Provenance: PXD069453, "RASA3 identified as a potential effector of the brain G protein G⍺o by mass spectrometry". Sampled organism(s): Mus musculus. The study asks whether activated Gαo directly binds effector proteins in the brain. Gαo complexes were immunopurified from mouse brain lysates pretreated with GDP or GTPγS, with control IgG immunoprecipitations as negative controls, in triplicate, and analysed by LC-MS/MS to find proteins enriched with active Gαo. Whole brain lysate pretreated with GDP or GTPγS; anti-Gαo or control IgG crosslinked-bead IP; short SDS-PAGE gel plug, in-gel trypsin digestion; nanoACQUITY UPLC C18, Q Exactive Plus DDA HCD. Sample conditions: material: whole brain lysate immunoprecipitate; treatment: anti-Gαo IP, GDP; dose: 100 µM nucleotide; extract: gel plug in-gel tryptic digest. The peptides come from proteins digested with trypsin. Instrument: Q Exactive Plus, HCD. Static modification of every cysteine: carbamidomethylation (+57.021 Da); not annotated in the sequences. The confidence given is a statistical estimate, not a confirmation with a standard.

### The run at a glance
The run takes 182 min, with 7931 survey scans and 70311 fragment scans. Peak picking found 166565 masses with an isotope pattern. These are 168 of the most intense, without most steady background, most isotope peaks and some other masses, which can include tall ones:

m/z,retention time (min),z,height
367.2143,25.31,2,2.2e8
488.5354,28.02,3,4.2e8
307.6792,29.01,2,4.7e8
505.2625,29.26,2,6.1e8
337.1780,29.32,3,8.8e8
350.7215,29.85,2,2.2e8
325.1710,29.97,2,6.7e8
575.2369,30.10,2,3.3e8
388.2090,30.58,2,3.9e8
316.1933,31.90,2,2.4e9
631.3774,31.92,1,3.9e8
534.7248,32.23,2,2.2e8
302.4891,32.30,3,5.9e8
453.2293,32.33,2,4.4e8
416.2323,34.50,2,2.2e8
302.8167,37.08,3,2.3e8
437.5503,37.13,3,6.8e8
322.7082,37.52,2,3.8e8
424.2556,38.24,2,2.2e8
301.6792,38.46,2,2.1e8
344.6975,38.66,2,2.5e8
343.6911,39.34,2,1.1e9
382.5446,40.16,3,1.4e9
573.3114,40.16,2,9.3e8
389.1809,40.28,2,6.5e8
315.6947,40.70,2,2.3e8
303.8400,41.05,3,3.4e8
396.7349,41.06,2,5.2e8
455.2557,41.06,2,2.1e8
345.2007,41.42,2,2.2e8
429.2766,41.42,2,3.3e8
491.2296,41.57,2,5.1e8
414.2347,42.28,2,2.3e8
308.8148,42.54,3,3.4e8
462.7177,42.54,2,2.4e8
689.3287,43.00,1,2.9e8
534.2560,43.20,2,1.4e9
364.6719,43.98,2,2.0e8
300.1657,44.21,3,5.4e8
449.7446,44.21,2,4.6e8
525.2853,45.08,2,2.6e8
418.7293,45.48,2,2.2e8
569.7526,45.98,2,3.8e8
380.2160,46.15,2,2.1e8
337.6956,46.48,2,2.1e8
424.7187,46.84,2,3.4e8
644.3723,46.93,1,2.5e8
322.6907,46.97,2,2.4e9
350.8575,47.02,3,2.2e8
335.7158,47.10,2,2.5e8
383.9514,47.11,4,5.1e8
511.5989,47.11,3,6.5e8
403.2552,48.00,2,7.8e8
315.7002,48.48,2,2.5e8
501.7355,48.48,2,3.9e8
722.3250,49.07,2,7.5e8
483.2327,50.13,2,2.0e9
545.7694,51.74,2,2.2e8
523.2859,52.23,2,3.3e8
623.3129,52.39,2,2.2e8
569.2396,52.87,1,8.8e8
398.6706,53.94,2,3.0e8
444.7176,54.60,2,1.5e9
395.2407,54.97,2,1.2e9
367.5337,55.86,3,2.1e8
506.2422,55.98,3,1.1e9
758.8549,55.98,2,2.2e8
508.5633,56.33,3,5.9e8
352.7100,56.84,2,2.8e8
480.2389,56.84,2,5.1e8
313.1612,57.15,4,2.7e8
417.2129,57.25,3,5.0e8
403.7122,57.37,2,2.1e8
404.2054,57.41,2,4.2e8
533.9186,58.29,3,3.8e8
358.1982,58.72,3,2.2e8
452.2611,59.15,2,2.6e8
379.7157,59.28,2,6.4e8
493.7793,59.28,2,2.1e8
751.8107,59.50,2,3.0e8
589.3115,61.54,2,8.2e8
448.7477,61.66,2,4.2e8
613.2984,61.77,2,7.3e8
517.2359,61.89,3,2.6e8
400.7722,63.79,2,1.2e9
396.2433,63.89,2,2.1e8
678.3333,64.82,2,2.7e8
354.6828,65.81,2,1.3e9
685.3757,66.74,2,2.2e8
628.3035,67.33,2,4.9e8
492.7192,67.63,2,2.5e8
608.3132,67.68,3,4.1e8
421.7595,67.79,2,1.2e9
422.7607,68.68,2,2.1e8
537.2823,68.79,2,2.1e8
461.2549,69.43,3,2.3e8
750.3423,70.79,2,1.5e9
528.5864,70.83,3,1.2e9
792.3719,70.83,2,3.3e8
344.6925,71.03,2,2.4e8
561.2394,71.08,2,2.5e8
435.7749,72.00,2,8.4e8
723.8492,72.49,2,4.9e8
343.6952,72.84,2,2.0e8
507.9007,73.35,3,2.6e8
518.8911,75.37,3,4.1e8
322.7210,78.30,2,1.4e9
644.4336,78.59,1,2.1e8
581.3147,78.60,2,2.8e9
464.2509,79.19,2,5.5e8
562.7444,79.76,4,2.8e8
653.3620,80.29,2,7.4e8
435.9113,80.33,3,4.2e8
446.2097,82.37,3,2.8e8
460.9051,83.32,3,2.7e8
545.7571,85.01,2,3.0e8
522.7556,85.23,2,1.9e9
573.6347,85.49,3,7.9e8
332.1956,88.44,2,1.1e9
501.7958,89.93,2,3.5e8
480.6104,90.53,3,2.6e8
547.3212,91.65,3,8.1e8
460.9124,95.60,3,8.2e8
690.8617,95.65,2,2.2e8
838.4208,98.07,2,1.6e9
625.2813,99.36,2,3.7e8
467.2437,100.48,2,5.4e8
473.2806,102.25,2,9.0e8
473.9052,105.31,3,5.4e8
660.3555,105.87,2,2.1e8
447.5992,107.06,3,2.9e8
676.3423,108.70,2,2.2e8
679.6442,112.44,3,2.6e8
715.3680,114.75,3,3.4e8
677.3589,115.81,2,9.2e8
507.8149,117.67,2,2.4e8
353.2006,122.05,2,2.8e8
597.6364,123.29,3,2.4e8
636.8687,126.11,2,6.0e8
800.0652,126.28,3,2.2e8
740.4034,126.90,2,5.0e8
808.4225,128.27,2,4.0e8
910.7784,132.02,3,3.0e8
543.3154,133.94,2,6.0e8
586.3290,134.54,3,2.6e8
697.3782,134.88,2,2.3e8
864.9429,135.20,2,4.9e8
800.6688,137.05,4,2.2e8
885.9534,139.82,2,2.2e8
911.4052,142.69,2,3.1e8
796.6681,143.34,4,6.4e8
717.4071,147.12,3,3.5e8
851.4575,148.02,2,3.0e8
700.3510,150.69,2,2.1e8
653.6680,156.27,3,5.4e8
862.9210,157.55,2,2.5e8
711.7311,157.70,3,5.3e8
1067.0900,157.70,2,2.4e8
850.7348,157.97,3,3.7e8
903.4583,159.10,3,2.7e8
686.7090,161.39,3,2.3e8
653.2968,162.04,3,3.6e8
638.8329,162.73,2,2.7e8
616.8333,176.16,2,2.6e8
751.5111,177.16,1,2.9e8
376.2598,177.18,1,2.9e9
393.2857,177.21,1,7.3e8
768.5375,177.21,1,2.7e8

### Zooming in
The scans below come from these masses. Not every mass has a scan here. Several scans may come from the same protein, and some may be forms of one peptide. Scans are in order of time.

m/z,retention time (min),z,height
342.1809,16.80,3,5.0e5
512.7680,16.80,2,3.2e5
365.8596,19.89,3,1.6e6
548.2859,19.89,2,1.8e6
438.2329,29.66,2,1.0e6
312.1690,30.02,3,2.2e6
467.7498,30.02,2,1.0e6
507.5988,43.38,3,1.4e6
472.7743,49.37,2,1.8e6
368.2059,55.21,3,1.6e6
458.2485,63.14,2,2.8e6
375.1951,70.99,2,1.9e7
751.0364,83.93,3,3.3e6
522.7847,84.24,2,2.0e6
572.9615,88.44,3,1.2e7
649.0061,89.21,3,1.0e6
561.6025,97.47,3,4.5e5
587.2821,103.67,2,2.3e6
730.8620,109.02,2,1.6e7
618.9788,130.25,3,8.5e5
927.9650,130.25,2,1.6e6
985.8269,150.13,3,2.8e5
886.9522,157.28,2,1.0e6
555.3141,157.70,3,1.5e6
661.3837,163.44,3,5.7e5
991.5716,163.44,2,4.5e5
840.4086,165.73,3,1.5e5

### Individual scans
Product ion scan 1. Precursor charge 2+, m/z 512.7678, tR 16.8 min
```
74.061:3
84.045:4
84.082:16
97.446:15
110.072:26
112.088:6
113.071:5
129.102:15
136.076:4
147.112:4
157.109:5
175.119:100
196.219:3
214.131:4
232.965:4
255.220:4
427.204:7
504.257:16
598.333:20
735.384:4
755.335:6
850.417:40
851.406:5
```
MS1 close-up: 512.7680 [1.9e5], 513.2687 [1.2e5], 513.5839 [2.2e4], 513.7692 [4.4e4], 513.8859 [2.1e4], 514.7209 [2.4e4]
Marked peaks: {"175.119": "y1 +R", "427.204": "y3 +HD", "755.335": "y6 +QAE", "598.333": "b5", "735.384": "b6 +H", "850.417": "b7 +D", "157.109": "y1-H2O", "851.406": "y7-NH3", "504.257": "parent-NH3^2+", "84.045": "imm. E-H2O", "110.072": "imm. H", "112.088": "imm. R-NH3"}
Interpretation: RLQAEHDR
P(correct): 98%
Source protein: ERC protein 2 (Erc2, Q6PH08)

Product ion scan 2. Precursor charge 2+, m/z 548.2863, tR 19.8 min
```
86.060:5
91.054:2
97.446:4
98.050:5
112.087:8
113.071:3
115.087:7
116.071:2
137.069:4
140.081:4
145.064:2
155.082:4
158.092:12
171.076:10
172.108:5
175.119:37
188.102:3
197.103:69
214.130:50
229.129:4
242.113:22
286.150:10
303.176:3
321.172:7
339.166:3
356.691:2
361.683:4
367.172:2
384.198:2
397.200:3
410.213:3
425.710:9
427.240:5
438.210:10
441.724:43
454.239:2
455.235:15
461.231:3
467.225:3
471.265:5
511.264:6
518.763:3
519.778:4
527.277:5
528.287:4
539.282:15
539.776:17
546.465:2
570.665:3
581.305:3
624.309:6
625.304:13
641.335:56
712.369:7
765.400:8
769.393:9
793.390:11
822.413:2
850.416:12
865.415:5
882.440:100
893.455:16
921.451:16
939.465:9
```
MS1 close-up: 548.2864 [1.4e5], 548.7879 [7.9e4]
Marked peaks: {"175.119": "y1 +R", "303.176": "y2 +Q", "471.265": "y4 +PA", "528.287": "y5 +G", "939.465": "y10", "511.264": "b5", "625.304": "b7 +GG", "361.683": "b8^2+ +P", "793.390": "b9 +A", "397.200": "b9^2+", "921.451": "b10 +Q", "461.231": "b10^2+", "158.092": "y1-NH3", "286.150": "y2-NH3", "454.239": "y4-NH3", "765.400": "a9", "893.455": "a10", "539.282": "parent-H2O^2+", "539.776": "parent-NH3^2+", "112.087": "imm. R-NH3"}
Interpretation: RPDAAGGPAQR
P(correct): 45%
Other candidates: RPDAAGPGAQR, probability 30%
These differ by one swap of neighbours.

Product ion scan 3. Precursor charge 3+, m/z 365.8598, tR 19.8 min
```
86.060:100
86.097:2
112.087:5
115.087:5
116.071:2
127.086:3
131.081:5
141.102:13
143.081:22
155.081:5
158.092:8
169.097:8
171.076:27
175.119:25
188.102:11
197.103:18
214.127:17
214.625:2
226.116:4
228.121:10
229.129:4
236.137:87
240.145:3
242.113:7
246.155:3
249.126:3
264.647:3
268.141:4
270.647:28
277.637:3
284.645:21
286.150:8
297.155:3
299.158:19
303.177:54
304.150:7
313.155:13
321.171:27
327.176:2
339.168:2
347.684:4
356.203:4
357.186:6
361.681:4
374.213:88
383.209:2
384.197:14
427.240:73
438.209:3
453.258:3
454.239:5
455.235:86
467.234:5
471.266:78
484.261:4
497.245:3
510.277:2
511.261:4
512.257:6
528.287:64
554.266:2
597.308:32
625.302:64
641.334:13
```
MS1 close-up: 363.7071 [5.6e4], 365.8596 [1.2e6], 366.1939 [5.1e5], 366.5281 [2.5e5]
Marked peaks: {"175.119": "y1 +R", "303.177": "y2 +Q", "374.213": "y3 +A", "471.266": "y4 +P", "236.137": "y4^2+", "528.287": "y5 +G", "264.647": "y5^2+", "511.261": "b5", "284.645": "b6^2+ +G", "625.302": "b7 +G", "313.155": "b7^2+", "361.681": "b8^2+ +P", "158.092": "y1-NH3", "286.150": "y2-NH3", "356.203": "y3-H2O", "357.186": "y3-NH3", "453.258": "y4-H2O", "454.239": "y4-NH3", "304.150": "b7-H2O^2+", "597.308": "a7", "115.087": "int. AA-CO", "127.086": "int. GP-CO", "141.102": "int. PA-CO", "143.081": "int. AA", "155.081": "int. GP", "169.097": "int. PA", "226.116": "int. GPA", "297.155": "int. PAQ", "112.087": "imm. R-NH3"}
Interpretation: RPDAAGGPAQR
P(correct): 75%

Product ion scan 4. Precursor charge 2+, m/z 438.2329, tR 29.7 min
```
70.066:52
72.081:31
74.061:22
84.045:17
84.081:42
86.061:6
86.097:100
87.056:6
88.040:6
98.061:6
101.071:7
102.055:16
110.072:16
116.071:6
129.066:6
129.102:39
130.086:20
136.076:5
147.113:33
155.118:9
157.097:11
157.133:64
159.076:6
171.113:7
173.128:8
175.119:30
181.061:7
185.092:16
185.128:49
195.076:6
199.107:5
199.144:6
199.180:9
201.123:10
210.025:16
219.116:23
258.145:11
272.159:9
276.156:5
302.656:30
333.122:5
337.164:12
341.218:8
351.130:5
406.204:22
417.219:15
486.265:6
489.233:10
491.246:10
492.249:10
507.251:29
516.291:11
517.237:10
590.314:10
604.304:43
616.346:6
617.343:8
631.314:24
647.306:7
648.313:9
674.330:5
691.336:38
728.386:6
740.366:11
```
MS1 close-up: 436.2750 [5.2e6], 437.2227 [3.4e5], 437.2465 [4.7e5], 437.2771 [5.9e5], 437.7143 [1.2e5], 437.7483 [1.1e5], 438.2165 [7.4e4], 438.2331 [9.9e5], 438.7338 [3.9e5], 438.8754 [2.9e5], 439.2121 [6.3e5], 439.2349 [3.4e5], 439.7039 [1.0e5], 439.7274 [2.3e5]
Marked peaks: {"175.119": "y1 +R", "406.204": "y4 +GSS", "507.251": "y5 +T", "604.304": "y6 +P", "302.656": "y6^2+", "691.336": "y7 +S", "185.128": "b2 +AL", "272.159": "b3 +S", "337.164": "y7-H2O^2+", "157.133": "a2", "157.097": "int. SP-CO", "159.076": "int. TG", "171.113": "int. PT-CO", "173.128": "int. LS-CO", "185.092": "int. SP", "199.107": "int. PT", "201.123": "int. LS", "70.066": "imm. P", "74.061": "imm. T", "86.097": "imm. L/I"}
Interpretation: ALSPTGSSR
P(correct): 99%
Source protein: Protein unc-13 homolog A (Unc13a, Q4KUS2)

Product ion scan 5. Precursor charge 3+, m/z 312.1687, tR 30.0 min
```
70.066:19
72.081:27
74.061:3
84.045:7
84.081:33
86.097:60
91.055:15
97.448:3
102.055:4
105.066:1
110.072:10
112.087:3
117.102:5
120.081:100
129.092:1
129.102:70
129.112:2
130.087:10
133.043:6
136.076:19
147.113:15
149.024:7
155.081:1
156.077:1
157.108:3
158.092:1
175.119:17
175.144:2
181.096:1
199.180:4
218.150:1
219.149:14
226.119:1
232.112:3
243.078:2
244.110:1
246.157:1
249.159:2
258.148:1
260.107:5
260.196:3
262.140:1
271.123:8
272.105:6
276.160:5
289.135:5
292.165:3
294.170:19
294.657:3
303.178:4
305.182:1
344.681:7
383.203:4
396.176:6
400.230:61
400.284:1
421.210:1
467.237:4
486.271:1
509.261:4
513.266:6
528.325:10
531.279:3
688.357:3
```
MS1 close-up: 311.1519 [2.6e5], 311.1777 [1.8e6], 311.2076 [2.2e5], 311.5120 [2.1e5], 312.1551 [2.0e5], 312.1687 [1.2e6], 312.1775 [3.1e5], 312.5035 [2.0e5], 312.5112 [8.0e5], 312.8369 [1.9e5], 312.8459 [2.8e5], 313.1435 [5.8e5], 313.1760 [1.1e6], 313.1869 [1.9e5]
Marked peaks: {"175.119": "y1 +R", "246.157": "y2 +A", "303.178": "y3 +G", "400.230": "y4 +P", "528.325": "y5 +K", "688.357": "y6 +C", "344.681": "y6^2+", "157.108": "y1-H2O", "158.092": "y1-NH3", "383.203": "y4-NH3", "219.149": "a2", "155.081": "int. PG", "226.119": "int. PGA", "232.112": "int. VC-CO", "260.107": "int. VC", "289.135": "int. CK", "70.066": "imm. P", "72.081": "imm. V", "84.081": "imm. K-NH3", "112.087": "imm. R-NH3", "120.081": "imm. F", "129.112": "imm. R", "133.043": "imm. C(cam)"}
Interpretation: FVCKPGAR
P(correct): 99%
Source protein: Exocyst complex component 4 (Exoc4, O35382)

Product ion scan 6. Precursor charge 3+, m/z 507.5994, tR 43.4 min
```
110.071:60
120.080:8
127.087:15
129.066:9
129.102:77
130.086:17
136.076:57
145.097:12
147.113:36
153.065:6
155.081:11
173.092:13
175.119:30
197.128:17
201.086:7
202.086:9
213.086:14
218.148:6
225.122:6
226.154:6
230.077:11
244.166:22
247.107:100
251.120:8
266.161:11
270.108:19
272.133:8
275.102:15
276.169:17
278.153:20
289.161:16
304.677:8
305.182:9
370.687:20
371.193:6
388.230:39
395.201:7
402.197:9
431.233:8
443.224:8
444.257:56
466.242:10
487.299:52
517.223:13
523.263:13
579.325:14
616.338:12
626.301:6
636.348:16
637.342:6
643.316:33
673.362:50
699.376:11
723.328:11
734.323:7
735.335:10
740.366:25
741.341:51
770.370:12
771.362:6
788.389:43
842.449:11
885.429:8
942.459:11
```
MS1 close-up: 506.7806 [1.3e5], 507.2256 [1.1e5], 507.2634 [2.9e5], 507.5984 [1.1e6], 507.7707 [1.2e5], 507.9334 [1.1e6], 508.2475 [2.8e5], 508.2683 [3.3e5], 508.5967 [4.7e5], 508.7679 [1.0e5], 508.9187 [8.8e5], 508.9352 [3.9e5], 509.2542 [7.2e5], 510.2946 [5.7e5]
Marked peaks: {"175.119": "y1 +R", "289.161": "y2 +N", "388.230": "y3 +V", "487.299": "y4 +V", "616.338": "y5 +E", "673.362": "y6 +G", "788.389": "y7 +D", "885.429": "y8 +P", "443.224": "y8^2+", "942.459": "y9 +G", "266.161": "b2 +HK", "395.201": "b3 +E", "466.242": "b4 +A", "579.325": "b5 +I", "636.348": "b6 +G", "272.133": "y2-NH3", "770.370": "y7-H2O", "771.362": "y7-NH3", "270.108": "int. GPD", "371.193": "int. EAIG", "110.071": "imm. H"}
Interpretation: HKEAIGPDGEVVNR
P(correct): 99%
Source protein: Caskin-1 (Caskin1, Q6P9K8)

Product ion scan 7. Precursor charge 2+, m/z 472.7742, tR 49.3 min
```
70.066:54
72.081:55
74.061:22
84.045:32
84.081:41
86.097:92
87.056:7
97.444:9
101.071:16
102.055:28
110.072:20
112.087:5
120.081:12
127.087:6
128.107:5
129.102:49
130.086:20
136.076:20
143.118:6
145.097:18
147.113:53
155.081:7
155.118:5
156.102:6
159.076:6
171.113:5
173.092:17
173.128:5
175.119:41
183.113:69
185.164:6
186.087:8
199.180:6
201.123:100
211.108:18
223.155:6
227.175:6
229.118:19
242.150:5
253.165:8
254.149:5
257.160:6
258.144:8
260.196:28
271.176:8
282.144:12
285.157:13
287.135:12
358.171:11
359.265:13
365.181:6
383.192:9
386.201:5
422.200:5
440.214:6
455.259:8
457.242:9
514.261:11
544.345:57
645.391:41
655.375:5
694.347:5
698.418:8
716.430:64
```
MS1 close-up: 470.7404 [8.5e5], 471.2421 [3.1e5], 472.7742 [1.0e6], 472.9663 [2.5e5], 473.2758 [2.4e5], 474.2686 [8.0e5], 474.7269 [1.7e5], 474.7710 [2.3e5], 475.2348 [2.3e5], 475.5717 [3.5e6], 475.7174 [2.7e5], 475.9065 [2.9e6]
Marked peaks: {"147.113": "y1 +K", "260.196": "y2 +L", "359.265": "y3 +V", "544.345": "y5 +GQ", "645.391": "y6 +T", "716.430": "y7 +A", "229.118": "b2 +EV", "129.102": "y1-H2O", "130.086": "y1-NH3", "698.418": "y7-H2O", "211.108": "b2-H2O", "282.144": "b3-H2O", "383.192": "b4-H2O", "440.214": "b5-H2O", "102.055": "a1", "201.123": "a2", "143.118": "int. VA-CO", "145.097": "int. AT-CO", "155.081": "int. AT-H2O", "159.076": "int. TG", "171.113": "int. VA", "173.092": "int. AT", "186.087": "int. GQ", "285.157": "int. GQV", "287.135": "int. TGQ", "358.171": "int. ATGQ", "386.201": "int. TGQV", "72.081": "imm. V", "74.061": "imm. T", "84.045": "imm. E-H2O", "84.081": "imm. K-NH3", "86.097": "imm. L/I", "101.071": "imm. Q"}
Interpretation: EVATGQVLK
P(correct): 99%
Source protein: Astrotactin-1 (Astn1, Q61137)

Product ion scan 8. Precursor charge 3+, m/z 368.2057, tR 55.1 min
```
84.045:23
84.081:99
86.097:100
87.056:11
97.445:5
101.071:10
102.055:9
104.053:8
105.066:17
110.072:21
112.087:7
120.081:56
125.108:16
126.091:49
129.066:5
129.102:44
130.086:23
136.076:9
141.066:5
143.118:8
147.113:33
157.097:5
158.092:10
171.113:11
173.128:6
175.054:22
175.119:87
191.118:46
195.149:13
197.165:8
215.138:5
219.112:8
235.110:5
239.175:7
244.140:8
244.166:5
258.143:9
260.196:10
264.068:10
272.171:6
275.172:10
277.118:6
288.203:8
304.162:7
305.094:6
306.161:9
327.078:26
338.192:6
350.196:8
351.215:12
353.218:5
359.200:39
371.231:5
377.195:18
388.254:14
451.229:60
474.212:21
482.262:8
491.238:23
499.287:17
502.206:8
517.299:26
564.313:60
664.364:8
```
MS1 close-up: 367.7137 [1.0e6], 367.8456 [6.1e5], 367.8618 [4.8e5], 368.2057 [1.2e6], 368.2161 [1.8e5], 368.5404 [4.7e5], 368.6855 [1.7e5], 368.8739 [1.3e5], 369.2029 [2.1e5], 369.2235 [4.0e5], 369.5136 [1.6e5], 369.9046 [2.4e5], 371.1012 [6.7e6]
Marked peaks: {"175.119": "y1 +R", "306.161": "y2 +M", "377.195": "y3 +A", "491.238": "y4 +N", "371.231": "b3 +KLE", "499.287": "b4 +Q", "158.092": "y1-NH3", "474.212": "y4-NH3", "353.218": "b3-H2O", "482.262": "b4-NH3", "84.045": "imm. E-H2O", "84.081": "imm. K-NH3", "86.097": "imm. L/I", "87.056": "imm. N", "101.071": "imm. Q", "102.055": "imm. E", "104.053": "imm. M", "112.087": "imm. R-NH3"}
Interpretation: KLEQLNAMR
P(correct): 99%
Source protein: Protein unc-13 homolog A (Unc13a, Q4KUS2)

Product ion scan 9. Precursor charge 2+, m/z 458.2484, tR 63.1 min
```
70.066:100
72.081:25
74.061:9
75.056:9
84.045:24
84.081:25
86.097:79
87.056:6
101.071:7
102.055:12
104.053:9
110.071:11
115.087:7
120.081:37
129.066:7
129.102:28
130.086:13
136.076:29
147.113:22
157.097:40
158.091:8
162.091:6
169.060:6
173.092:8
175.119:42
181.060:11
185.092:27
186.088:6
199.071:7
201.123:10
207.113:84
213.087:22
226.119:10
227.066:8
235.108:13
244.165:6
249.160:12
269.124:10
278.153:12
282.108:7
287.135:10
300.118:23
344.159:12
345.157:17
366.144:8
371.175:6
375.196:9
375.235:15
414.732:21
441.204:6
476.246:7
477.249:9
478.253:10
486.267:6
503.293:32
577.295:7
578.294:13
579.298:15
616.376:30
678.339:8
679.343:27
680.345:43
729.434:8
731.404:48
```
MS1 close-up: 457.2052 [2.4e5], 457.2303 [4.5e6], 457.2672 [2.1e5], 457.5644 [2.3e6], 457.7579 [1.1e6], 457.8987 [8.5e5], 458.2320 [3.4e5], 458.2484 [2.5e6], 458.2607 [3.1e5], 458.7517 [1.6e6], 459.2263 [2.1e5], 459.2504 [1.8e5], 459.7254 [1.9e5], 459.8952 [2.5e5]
Marked peaks: {"175.119": "y1 +R", "375.235": "y3 +SL", "503.293": "y4 +Q", "616.376": "y5 +L", "731.404": "y6 +D", "414.732": "y7^2+ +P", "185.092": "b2 +SP", "300.118": "b3 +D", "158.091": "y1-NH3", "486.267": "y4-NH3", "282.108": "b3-H2O", "157.097": "a2", "70.066": "imm. P", "84.045": "imm. Q-NH3", "86.097": "imm. L/I", "101.071": "imm. Q"}
Interpretation: SPDLQSLR
P(correct): 99%
Source protein: Protein unc-13 homolog A (Unc13a, Q4KUS2) (or a close relative)

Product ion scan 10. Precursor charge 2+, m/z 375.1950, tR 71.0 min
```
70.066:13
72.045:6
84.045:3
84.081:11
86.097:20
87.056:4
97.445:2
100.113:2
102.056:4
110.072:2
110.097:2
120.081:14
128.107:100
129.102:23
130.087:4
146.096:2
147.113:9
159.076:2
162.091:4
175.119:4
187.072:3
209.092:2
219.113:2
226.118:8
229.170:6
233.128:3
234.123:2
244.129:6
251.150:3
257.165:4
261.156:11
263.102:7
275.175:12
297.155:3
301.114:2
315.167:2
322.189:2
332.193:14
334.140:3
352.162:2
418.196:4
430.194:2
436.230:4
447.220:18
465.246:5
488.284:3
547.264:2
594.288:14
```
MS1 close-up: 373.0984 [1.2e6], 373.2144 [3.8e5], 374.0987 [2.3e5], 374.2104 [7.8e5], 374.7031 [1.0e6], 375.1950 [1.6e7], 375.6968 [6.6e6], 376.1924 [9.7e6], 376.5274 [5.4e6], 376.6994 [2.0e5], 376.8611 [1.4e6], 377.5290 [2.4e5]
Marked peaks: no ion series assigned
Interpretation: not identified

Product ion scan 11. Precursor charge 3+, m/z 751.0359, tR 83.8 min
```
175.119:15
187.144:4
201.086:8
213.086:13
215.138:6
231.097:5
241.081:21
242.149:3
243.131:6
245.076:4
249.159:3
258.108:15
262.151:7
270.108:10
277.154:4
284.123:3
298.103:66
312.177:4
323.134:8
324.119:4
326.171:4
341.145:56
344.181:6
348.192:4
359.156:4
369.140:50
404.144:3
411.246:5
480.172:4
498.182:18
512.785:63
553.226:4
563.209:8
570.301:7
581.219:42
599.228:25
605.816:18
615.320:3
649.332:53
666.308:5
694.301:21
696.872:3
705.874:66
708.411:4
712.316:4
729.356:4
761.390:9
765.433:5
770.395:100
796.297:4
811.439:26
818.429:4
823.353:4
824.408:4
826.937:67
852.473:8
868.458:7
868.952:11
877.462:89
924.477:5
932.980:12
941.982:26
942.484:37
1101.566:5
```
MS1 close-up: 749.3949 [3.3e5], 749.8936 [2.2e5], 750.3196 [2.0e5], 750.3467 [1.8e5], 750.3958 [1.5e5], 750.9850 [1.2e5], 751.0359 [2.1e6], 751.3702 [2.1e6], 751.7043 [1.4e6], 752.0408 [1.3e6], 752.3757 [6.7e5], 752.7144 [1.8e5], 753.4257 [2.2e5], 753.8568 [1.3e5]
Marked peaks: {"175.119": "y1 +R", "615.320": "y5", "811.439": "y7 +PV", "512.785": "y9^2+ +GR", "570.301": "y10^2+ +D", "605.816": "y11^2+ +A", "649.332": "y12^2+ +S", "705.874": "y13^2+ +L", "770.395": "y14^2+ +E", "826.937": "y15^2+ +L", "877.462": "y16^2+ +T", "941.982": "y17^2+ +E", "241.081": "b2 +[Gln->pyro-Glu]-QE", "298.103": "b3 +G", "369.140": "b4 +A", "498.182": "b5 +E", "599.228": "b6 +T", "712.316": "b7 +L", "696.872": "y13-H2O^2+", "761.390": "y14-H2O^2+", "818.429": "y15-NH3^2+", "868.458": "y16-H2O^2+", "868.952": "y16-NH3^2+", "932.980": "y17-H2O^2+", "480.172": "b5-H2O", "581.219": "b6-H2O", "694.301": "b7-H2O", "823.353": "b8-H2O", "213.086": "a2", "270.108": "a3", "341.145": "a4", "187.144": "int. TL-CO", "201.086": "int. AE", "215.138": "int. TL", "231.097": "int. ET", "243.131": "int. LE", "258.108": "int. EGA", "326.171": "int. ETL-H2O", "344.181": "int. ETL", "359.156": "int. GAET", "942.484": "y17^2+ iso1"}
Interpretation: [Gln->pyro-Glu]-QEGAETLELSADGRPVTTHTR
P(correct): 99%
Source protein: Vesicular glutamate transporter 1 (Slc17a7, Q3TXX4)

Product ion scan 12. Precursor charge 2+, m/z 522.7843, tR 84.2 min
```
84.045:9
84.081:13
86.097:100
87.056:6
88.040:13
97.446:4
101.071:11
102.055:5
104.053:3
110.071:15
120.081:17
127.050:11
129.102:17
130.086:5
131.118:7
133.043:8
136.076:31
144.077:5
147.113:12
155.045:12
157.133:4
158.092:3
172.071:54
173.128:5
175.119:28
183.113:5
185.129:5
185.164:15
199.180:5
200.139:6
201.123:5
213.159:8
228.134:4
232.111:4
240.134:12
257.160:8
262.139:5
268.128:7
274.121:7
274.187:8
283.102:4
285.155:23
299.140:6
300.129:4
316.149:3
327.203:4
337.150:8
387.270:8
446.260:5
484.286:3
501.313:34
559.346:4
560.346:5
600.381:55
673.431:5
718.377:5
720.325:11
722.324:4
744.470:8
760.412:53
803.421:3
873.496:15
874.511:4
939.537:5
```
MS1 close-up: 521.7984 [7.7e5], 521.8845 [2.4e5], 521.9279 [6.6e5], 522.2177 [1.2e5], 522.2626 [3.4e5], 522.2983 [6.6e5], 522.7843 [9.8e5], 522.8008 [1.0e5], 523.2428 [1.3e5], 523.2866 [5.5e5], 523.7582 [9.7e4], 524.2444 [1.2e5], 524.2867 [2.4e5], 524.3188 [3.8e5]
Marked peaks: {"175.119": "y1 +R", "274.187": "y2 +V", "387.270": "y3 +L", "501.313": "y4 +N", "600.381": "y5 +V", "760.412": "y6 +C", "873.496": "y7 +L", "172.071": "b2 +GN", "285.155": "b3 +L", "158.092": "y1-NH3", "484.286": "y4-NH3", "155.045": "b2-NH3", "268.128": "b3-NH3", "144.077": "a2", "257.160": "a3", "185.164": "int. LV-CO", "200.139": "int. NL-CO", "213.159": "int. LV", "228.134": "int. NL", "274.121": "int. LC", "327.203": "int. VNL", "86.097": "imm. L/I", "87.056": "imm. N", "133.043": "imm. C(cam)"}
Interpretation: GNLCVNLVR
P(correct): 99%
Source protein: Complement C1q subcomponent subunit B (C1qb, P14106)

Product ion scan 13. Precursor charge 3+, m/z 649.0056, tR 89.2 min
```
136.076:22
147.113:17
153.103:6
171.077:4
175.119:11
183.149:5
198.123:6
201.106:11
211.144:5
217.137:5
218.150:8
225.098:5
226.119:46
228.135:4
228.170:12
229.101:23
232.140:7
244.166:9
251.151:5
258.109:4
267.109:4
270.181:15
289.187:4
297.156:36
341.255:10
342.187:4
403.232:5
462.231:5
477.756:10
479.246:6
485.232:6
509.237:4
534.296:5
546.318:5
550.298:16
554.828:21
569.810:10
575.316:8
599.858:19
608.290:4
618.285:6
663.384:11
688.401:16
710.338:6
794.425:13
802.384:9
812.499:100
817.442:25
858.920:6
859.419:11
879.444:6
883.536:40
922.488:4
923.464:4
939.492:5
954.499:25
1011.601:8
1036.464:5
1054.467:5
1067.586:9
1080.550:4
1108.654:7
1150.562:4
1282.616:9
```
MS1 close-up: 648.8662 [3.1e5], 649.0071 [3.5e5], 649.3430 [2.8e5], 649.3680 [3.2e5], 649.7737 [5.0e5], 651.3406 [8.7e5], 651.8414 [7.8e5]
Marked peaks: {"147.113": "y1 +K", "218.150": "y2 +A", "289.187": "y3 +A", "403.232": "y4 +N", "550.298": "y5 +F", "663.384": "y6 +I", "794.425": "y7 +M", "922.488": "y8 +Q", "1080.550": "y10 +GT", "1282.616": "y12 +SD", "710.338": "y13^2+ +H", "802.384": "y15^2+ +PS", "858.920": "y16^2+ +L", "228.170": "b2 +VK", "341.255": "b3 +L", "211.144": "b2-NH3", "859.419": "y16^2+ iso1"}
Interpretation: VKLPSHSDGTQMIFNAAK at M+1
P(correct): 99%
Source protein: Protein unc-13 homolog A (Unc13a, Q4KUS2)

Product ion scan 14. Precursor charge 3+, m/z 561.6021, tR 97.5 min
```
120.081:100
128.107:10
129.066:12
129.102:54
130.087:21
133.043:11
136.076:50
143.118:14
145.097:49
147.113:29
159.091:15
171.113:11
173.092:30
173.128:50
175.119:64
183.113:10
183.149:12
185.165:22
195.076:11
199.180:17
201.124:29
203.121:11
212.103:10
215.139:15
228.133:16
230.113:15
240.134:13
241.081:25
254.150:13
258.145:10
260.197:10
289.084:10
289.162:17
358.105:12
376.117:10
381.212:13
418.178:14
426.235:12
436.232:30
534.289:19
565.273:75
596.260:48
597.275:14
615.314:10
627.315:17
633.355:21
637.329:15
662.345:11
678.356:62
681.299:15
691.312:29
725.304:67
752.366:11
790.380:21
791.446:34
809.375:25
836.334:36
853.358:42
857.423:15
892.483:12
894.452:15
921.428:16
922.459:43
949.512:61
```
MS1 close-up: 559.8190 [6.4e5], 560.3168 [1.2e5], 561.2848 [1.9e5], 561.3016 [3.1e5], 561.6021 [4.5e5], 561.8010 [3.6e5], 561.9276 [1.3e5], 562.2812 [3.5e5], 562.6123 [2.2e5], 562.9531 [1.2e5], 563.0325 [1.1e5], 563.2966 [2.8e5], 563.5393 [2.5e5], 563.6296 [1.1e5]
Marked peaks: {"147.113": "y1 +K", "381.212": "y3 +AY", "691.312": "y5 +YM[Oxidation]", "790.380": "y6 +V", "921.428": "y7 +M", "258.145": "b2 +EK", "615.314": "b6", "129.102": "y1-H2O", "130.087": "y1-NH3", "627.315": "y5-CH4SO", "857.423": "y7-CH4SO", "240.134": "b2-H2O", "120.081": "imm. F", "136.076": "imm. Y"}
Interpretation: EKGVNSFMVYM[Oxidation]AYK
P(correct): 99%
Source protein: Dihydropyrimidinase-related protein 3 (Dpysl3, Q62188)

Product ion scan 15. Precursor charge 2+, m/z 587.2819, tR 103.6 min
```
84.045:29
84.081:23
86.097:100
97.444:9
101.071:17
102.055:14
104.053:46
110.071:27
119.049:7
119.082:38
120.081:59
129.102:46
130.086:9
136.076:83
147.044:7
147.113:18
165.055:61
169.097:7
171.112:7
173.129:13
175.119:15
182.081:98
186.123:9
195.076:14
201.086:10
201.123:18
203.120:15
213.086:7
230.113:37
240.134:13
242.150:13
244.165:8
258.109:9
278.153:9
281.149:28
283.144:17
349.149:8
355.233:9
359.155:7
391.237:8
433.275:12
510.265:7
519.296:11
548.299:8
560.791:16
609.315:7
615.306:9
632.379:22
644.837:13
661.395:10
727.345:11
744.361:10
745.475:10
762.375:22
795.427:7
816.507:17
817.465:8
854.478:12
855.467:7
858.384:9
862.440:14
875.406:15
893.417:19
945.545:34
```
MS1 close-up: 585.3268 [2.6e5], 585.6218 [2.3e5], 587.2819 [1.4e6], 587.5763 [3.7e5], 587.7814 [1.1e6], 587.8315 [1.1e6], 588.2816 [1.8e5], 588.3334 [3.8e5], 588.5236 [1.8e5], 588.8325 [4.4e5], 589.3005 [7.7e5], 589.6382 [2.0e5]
Against scan 14, the neutral mass is about 509.24 Da lighter. The peaks in common include that scan's b6. Moved by the same mass: that scan's y5 to 182.081 (y1 here), y6 to 281.149 (y2 here).
Marked peaks: {"182.081": "y1 +Y", "281.149": "y2 +V", "615.306": "b6", "762.375": "b7 +F", "893.417": "b8 +M", "240.134": "b2-H2O", "510.265": "b5-H2O", "744.361": "b7-H2O", "875.406": "b8-H2O", "102.055": "a1", "349.149": "int. NSF", "84.045": "imm. E-H2O", "84.081": "imm. K-NH3", "104.053": "imm. M", "120.081": "imm. F", "136.076": "imm. Y"}
Interpretation: EKGVNSFMVY
P(correct): 80%
Source protein: Dihydropyrimidinase-related protein 3 (Dpysl3, Q62188), if the peptide is right

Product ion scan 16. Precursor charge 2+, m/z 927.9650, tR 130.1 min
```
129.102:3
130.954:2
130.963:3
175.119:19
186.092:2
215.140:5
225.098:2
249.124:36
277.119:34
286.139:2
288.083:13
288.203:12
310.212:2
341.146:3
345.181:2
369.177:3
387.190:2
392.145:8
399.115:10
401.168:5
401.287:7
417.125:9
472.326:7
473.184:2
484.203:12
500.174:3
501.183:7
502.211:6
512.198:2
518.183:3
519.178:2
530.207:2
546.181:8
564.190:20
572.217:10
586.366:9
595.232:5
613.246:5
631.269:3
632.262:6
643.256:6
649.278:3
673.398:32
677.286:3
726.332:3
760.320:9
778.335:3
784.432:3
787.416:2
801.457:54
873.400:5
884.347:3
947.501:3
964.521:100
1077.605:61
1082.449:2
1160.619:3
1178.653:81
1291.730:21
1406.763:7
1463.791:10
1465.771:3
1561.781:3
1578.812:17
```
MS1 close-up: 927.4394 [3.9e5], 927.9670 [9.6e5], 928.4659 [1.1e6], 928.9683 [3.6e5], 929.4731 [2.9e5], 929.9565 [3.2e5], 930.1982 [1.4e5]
Marked peaks: {"175.119": "y1 +R", "288.203": "y2 +L", "401.287": "y3 +I", "472.326": "y4 +A", "586.366": "y5 +N", "673.398": "y6 +S", "801.457": "y7 +Q", "964.521": "y8 +Y", "1077.605": "y9 +L", "1178.653": "y10 +T", "1291.730": "y11 +L", "1406.763": "y12 +D", "1463.791": "y13 +G", "1578.812": "y14 +D", "277.119": "b2 +FE", "392.145": "b3 +D", "564.190": "b5 +GD", "784.432": "y7-NH3", "947.501": "y8-NH3", "1561.781": "y14-NH3", "546.181": "b5-H2O", "760.320": "b7-H2O", "873.400": "b8-H2O", "249.124": "a2", "215.140": "int. LT", "286.139": "int. GDL", "288.083": "int. DGD", "387.190": "int. GDLT", "401.168": "int. DGDL", "417.125": "int. EDGD"}
Interpretation: FEDGDLTLYQSNAILR
P(correct): 99%
Source protein: Glutathione S-transferase P 1 (Gstp1, P19157) (or a close relative)

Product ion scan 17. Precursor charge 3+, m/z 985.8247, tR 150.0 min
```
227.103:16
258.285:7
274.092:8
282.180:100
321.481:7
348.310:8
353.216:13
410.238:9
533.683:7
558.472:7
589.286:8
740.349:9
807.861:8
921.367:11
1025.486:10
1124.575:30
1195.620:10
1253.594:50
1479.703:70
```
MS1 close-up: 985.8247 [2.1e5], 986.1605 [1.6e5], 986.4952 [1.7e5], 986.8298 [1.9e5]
Marked peaks: {"740.349": "y6", "1253.594": "y11", "1479.703": "y13 +PE", "282.180": "b3 +[Delta:H(2)C(2)]-AAL", "353.216": "b4 +A", "410.238": "b5 +G", "227.103": "int. PE"}
Interpretation: [Delta:H(2)C(2)]-AALAGGTTMIIDHVVPEPESSLTEAYEK
P(correct): 40%
Source protein: Dihydropyrimidinase-related protein 3 (Dpysl3, Q62188), if the peptide is right

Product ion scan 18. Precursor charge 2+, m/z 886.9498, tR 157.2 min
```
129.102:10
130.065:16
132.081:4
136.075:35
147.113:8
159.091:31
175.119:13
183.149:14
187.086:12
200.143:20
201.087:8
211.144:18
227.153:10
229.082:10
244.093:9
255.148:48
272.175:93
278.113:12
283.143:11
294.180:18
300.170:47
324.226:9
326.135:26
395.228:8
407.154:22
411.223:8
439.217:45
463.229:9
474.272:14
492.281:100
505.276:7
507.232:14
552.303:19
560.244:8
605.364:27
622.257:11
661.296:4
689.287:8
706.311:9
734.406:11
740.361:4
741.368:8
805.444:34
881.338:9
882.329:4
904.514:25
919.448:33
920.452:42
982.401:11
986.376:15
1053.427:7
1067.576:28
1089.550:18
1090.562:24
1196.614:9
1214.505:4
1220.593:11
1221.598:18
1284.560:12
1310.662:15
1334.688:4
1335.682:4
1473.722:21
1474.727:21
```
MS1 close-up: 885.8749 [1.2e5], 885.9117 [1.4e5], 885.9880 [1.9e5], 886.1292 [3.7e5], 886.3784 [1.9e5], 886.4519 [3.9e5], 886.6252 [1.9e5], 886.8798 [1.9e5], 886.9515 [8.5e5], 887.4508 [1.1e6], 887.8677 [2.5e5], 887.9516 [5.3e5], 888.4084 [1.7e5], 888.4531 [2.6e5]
Marked peaks: {"147.113": "y1 +K", "294.180": "y2 +F", "395.228": "y3 +T", "492.281": "y4 +P", "605.364": "y5 +L", "734.406": "y6 +E", "805.444": "y7 +A", "904.514": "y8 +V", "1067.576": "y9 +Y", "1196.614": "y10 +E", "1310.662": "y11 +N", "1473.722": "y12 +Y", "300.170": "b2 +WL", "463.229": "b3 +Y", "706.311": "b5 +NE", "129.102": "y1-H2O", "474.272": "y4-H2O", "560.244": "b4-NH3", "689.287": "b5-NH3", "272.175": "a2", "183.149": "int. LP-CO", "201.087": "int. AE", "211.144": "int. LP", "244.093": "int. NE", "278.113": "int. YN", "407.154": "int. YNE", "411.223": "int. AELP", "136.075": "imm. Y", "159.091": "imm. W", "1474.727": "y12 iso1"}
Interpretation: WLYNEYVAELPTFK
P(correct): 99%
Source protein: Protein unc-13 homolog A (Unc13a, Q4KUS2)

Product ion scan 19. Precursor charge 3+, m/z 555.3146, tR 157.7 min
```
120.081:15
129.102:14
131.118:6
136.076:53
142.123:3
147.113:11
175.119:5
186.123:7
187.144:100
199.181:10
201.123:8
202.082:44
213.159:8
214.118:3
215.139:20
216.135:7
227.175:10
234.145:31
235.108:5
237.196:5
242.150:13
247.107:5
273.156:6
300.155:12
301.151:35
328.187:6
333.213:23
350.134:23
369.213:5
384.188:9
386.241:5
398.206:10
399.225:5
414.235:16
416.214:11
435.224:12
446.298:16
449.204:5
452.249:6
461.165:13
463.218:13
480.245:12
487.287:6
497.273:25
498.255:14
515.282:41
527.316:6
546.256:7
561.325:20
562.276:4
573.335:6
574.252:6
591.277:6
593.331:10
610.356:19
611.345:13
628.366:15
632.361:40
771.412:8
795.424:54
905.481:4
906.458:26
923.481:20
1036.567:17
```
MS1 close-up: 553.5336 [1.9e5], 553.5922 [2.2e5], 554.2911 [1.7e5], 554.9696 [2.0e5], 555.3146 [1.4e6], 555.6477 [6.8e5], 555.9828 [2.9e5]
Marked peaks: {"147.113": "y1 +K", "234.145": "y2 +S", "333.213": "y3 +V", "446.298": "y4 +I", "561.325": "y5 +D", "632.361": "y6 +A", "795.424": "y7 +Y", "923.481": "y8 +Q", "1036.567": "y9 +L", "215.139": "b2 +TI", "416.214": "b4 +SN", "515.282": "b5 +V", "628.366": "b6 +L", "129.102": "y1-H2O", "216.135": "y2-H2O", "906.458": "y8-NH3", "398.206": "b4-H2O", "497.273": "b5-H2O", "498.255": "b5-NH3", "610.356": "b6-H2O", "611.345": "b6-NH3", "187.144": "a2", "487.287": "a5", "186.123": "int. NV-CO", "199.181": "int. LL-CO", "201.123": "int. IS", "202.082": "int. SN", "213.159": "int. VL", "214.118": "int. NV", "227.175": "int. LL", "235.108": "int. YA", "242.150": "int. LQ", "300.155": "int. ADI", "301.151": "int. SNV", "328.187": "int. DIV", "350.134": "int. YAD", "399.225": "int. ADIV", "414.235": "int. ISNV", "463.218": "int. YADI", "136.076": "imm. Y"}
Interpretation: TISNVLLQYADIVSK
P(correct): 99%
Source protein: Protein unc-13 homolog A (Unc13a, Q4KUS2)

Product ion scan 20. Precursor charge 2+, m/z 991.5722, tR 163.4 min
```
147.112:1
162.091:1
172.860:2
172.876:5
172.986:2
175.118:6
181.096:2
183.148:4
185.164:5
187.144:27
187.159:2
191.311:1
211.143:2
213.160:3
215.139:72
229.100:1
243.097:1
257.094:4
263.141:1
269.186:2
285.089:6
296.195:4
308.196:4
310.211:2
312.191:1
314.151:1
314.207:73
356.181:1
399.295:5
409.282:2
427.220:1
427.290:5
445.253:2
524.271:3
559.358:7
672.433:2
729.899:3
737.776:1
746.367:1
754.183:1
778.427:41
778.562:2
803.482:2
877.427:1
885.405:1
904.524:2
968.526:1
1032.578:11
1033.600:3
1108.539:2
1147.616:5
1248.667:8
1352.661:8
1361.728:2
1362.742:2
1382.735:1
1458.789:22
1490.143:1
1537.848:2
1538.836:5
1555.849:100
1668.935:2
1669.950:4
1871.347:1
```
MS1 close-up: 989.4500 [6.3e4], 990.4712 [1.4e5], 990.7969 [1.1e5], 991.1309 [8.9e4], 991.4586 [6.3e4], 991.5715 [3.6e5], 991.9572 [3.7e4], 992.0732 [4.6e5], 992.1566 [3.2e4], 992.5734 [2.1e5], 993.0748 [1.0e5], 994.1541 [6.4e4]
Marked peaks: {"175.118": "y1 +R", "559.358": "y5", "672.433": "y6 +I", "803.482": "y7 +M", "904.524": "y8 +T", "1032.578": "y9 +Q", "1147.616": "y10 +D", "1248.667": "y11 +T", "1361.728": "y12 +L", "1458.789": "y13 +P", "729.899": "y13^2+", "1555.849": "y14 +P", "778.427": "y14^2+", "1668.935": "y15 +L", "215.139": "b2 +TI", "314.207": "b3 +V", "427.290": "b4 +L", "1537.848": "y14-H2O", "1538.836": "y14-NH3", "296.195": "b3-H2O", "409.282": "b4-H2O", "187.144": "a2", "399.295": "a4", "183.148": "int. LP-CO", "185.164": "int. IV-CO", "211.143": "int. LP", "213.160": "int. IV", "308.196": "int. LPP", "310.211": "int. VLP", "312.191": "int. PLT", "427.220": "int. PLTD", "524.271": "int. PPLTD", "1362.742": "y12 iso1", "1669.950": "y15 iso1"}
Interpretation: TIVLPPLTDQTMIGTLLR
P(correct): 99%
Source protein: Protein unc-13 homolog A (Unc13a, Q4KUS2)

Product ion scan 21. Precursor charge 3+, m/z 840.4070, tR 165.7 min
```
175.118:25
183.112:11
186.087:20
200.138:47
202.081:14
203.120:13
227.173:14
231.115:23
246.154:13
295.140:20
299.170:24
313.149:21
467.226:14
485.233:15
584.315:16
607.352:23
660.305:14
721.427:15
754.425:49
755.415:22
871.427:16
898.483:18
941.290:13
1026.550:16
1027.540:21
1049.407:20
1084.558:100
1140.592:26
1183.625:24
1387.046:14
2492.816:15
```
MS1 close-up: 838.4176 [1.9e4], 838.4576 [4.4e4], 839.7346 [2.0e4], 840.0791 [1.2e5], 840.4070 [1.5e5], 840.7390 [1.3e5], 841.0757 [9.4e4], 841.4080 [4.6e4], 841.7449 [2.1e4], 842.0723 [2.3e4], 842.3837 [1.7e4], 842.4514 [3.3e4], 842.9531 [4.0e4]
Marked peaks: {"175.118": "y1 +R", "246.154": "y2 +A", "607.352": "y5 +TFL", "754.425": "y6 +F", "1027.540": "y8 +CL", "1084.558": "y9 +G", "1183.625": "y10 +V", "231.115": "b2 +VM", "660.305": "b6", "203.120": "a2", "202.081": "int. NS", "295.140": "int. PSQ-H2O", "313.149": "int. PSQ"}
Interpretation: VMVENSDFTPSQVGCLFTFLAR at M+1
P(correct): 80%
Other candidates: VMVEN[Deamidated]SDFTPSQVGCLFTFLAR, probability 5%
The 1 Da shift has two readings: isotope or deamidation.
Source protein: Vacuolar protein sorting-associated protein 8 homolog (Vps8, Q0P5W1)

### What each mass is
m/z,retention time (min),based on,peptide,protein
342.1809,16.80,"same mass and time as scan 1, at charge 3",RLQAEHDR,Erc2
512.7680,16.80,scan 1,RLQAEHDR,Erc2
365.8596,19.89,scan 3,RPDAAGGPAQR (uncertain),-
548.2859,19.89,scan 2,RPDAAGGPAQR (only a guess),-
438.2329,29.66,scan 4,ALSPTGSSR,Unc13a
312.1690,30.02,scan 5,FVCKPGAR,Exoc4
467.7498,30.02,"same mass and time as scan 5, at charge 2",FVCKPGAR,Exoc4
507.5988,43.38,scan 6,HKEAIGPDGEVVNR,Caskin1
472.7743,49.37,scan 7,EVATGQVLK,Astn1
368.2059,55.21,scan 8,KLEQLNAMR,Unc13a
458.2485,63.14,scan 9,SPDLQSLR,Unc13a (or a close relative)
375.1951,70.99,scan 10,unassigned,-
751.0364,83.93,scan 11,[Gln->pyro-Glu]-QEGAETLELSADGRPVTTHTR,Slc17a7
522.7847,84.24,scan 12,GNLCVNLVR,C1qb
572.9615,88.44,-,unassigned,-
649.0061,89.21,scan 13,VKLPSHSDGTQMIFNAAK at M+1,Unc13a
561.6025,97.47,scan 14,EKGVNSFMVYM[Oxidation]AYK,Dpysl3
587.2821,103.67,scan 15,EKGVNSFMVY (uncertain),"Dpysl3, if the peptide is right"
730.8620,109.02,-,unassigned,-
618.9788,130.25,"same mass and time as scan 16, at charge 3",FEDGDLTLYQSNAILR,Gstp1 (or a close relative)
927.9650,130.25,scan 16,FEDGDLTLYQSNAILR,Gstp1 (or a close relative)
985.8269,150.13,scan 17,[Delta:H(2)C(2)]-AALAGGTTMIIDHVVPEPESSLTEAYEK (only a guess),"Dpysl3, if the peptide is right"
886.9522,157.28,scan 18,WLYNEYVAELPTFK,Unc13a
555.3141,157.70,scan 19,TISNVLLQYADIVSK,Unc13a
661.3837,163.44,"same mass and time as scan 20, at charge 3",TIVLPPLTDQTMIGTLLR,Unc13a
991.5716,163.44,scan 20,TIVLPPLTDQTMIGTLLR,Unc13a
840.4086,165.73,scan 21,VMVENSDFTPSQVGCLFTFLAR at M+1 (uncertain),Vps8

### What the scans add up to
- Scans 4, 8, 9, 13, 18, 19 and 20: 7 peptides of Protein unc-13 homolog A (Unc13a, Q4KUS2). These scans cover residues 144-152, 253-261, 1131-1144, 1233-1247, 1398-1415, 1426-1443 and 1497-1504 of its 1712 residues. 1 of the peptides could also come from a close relative.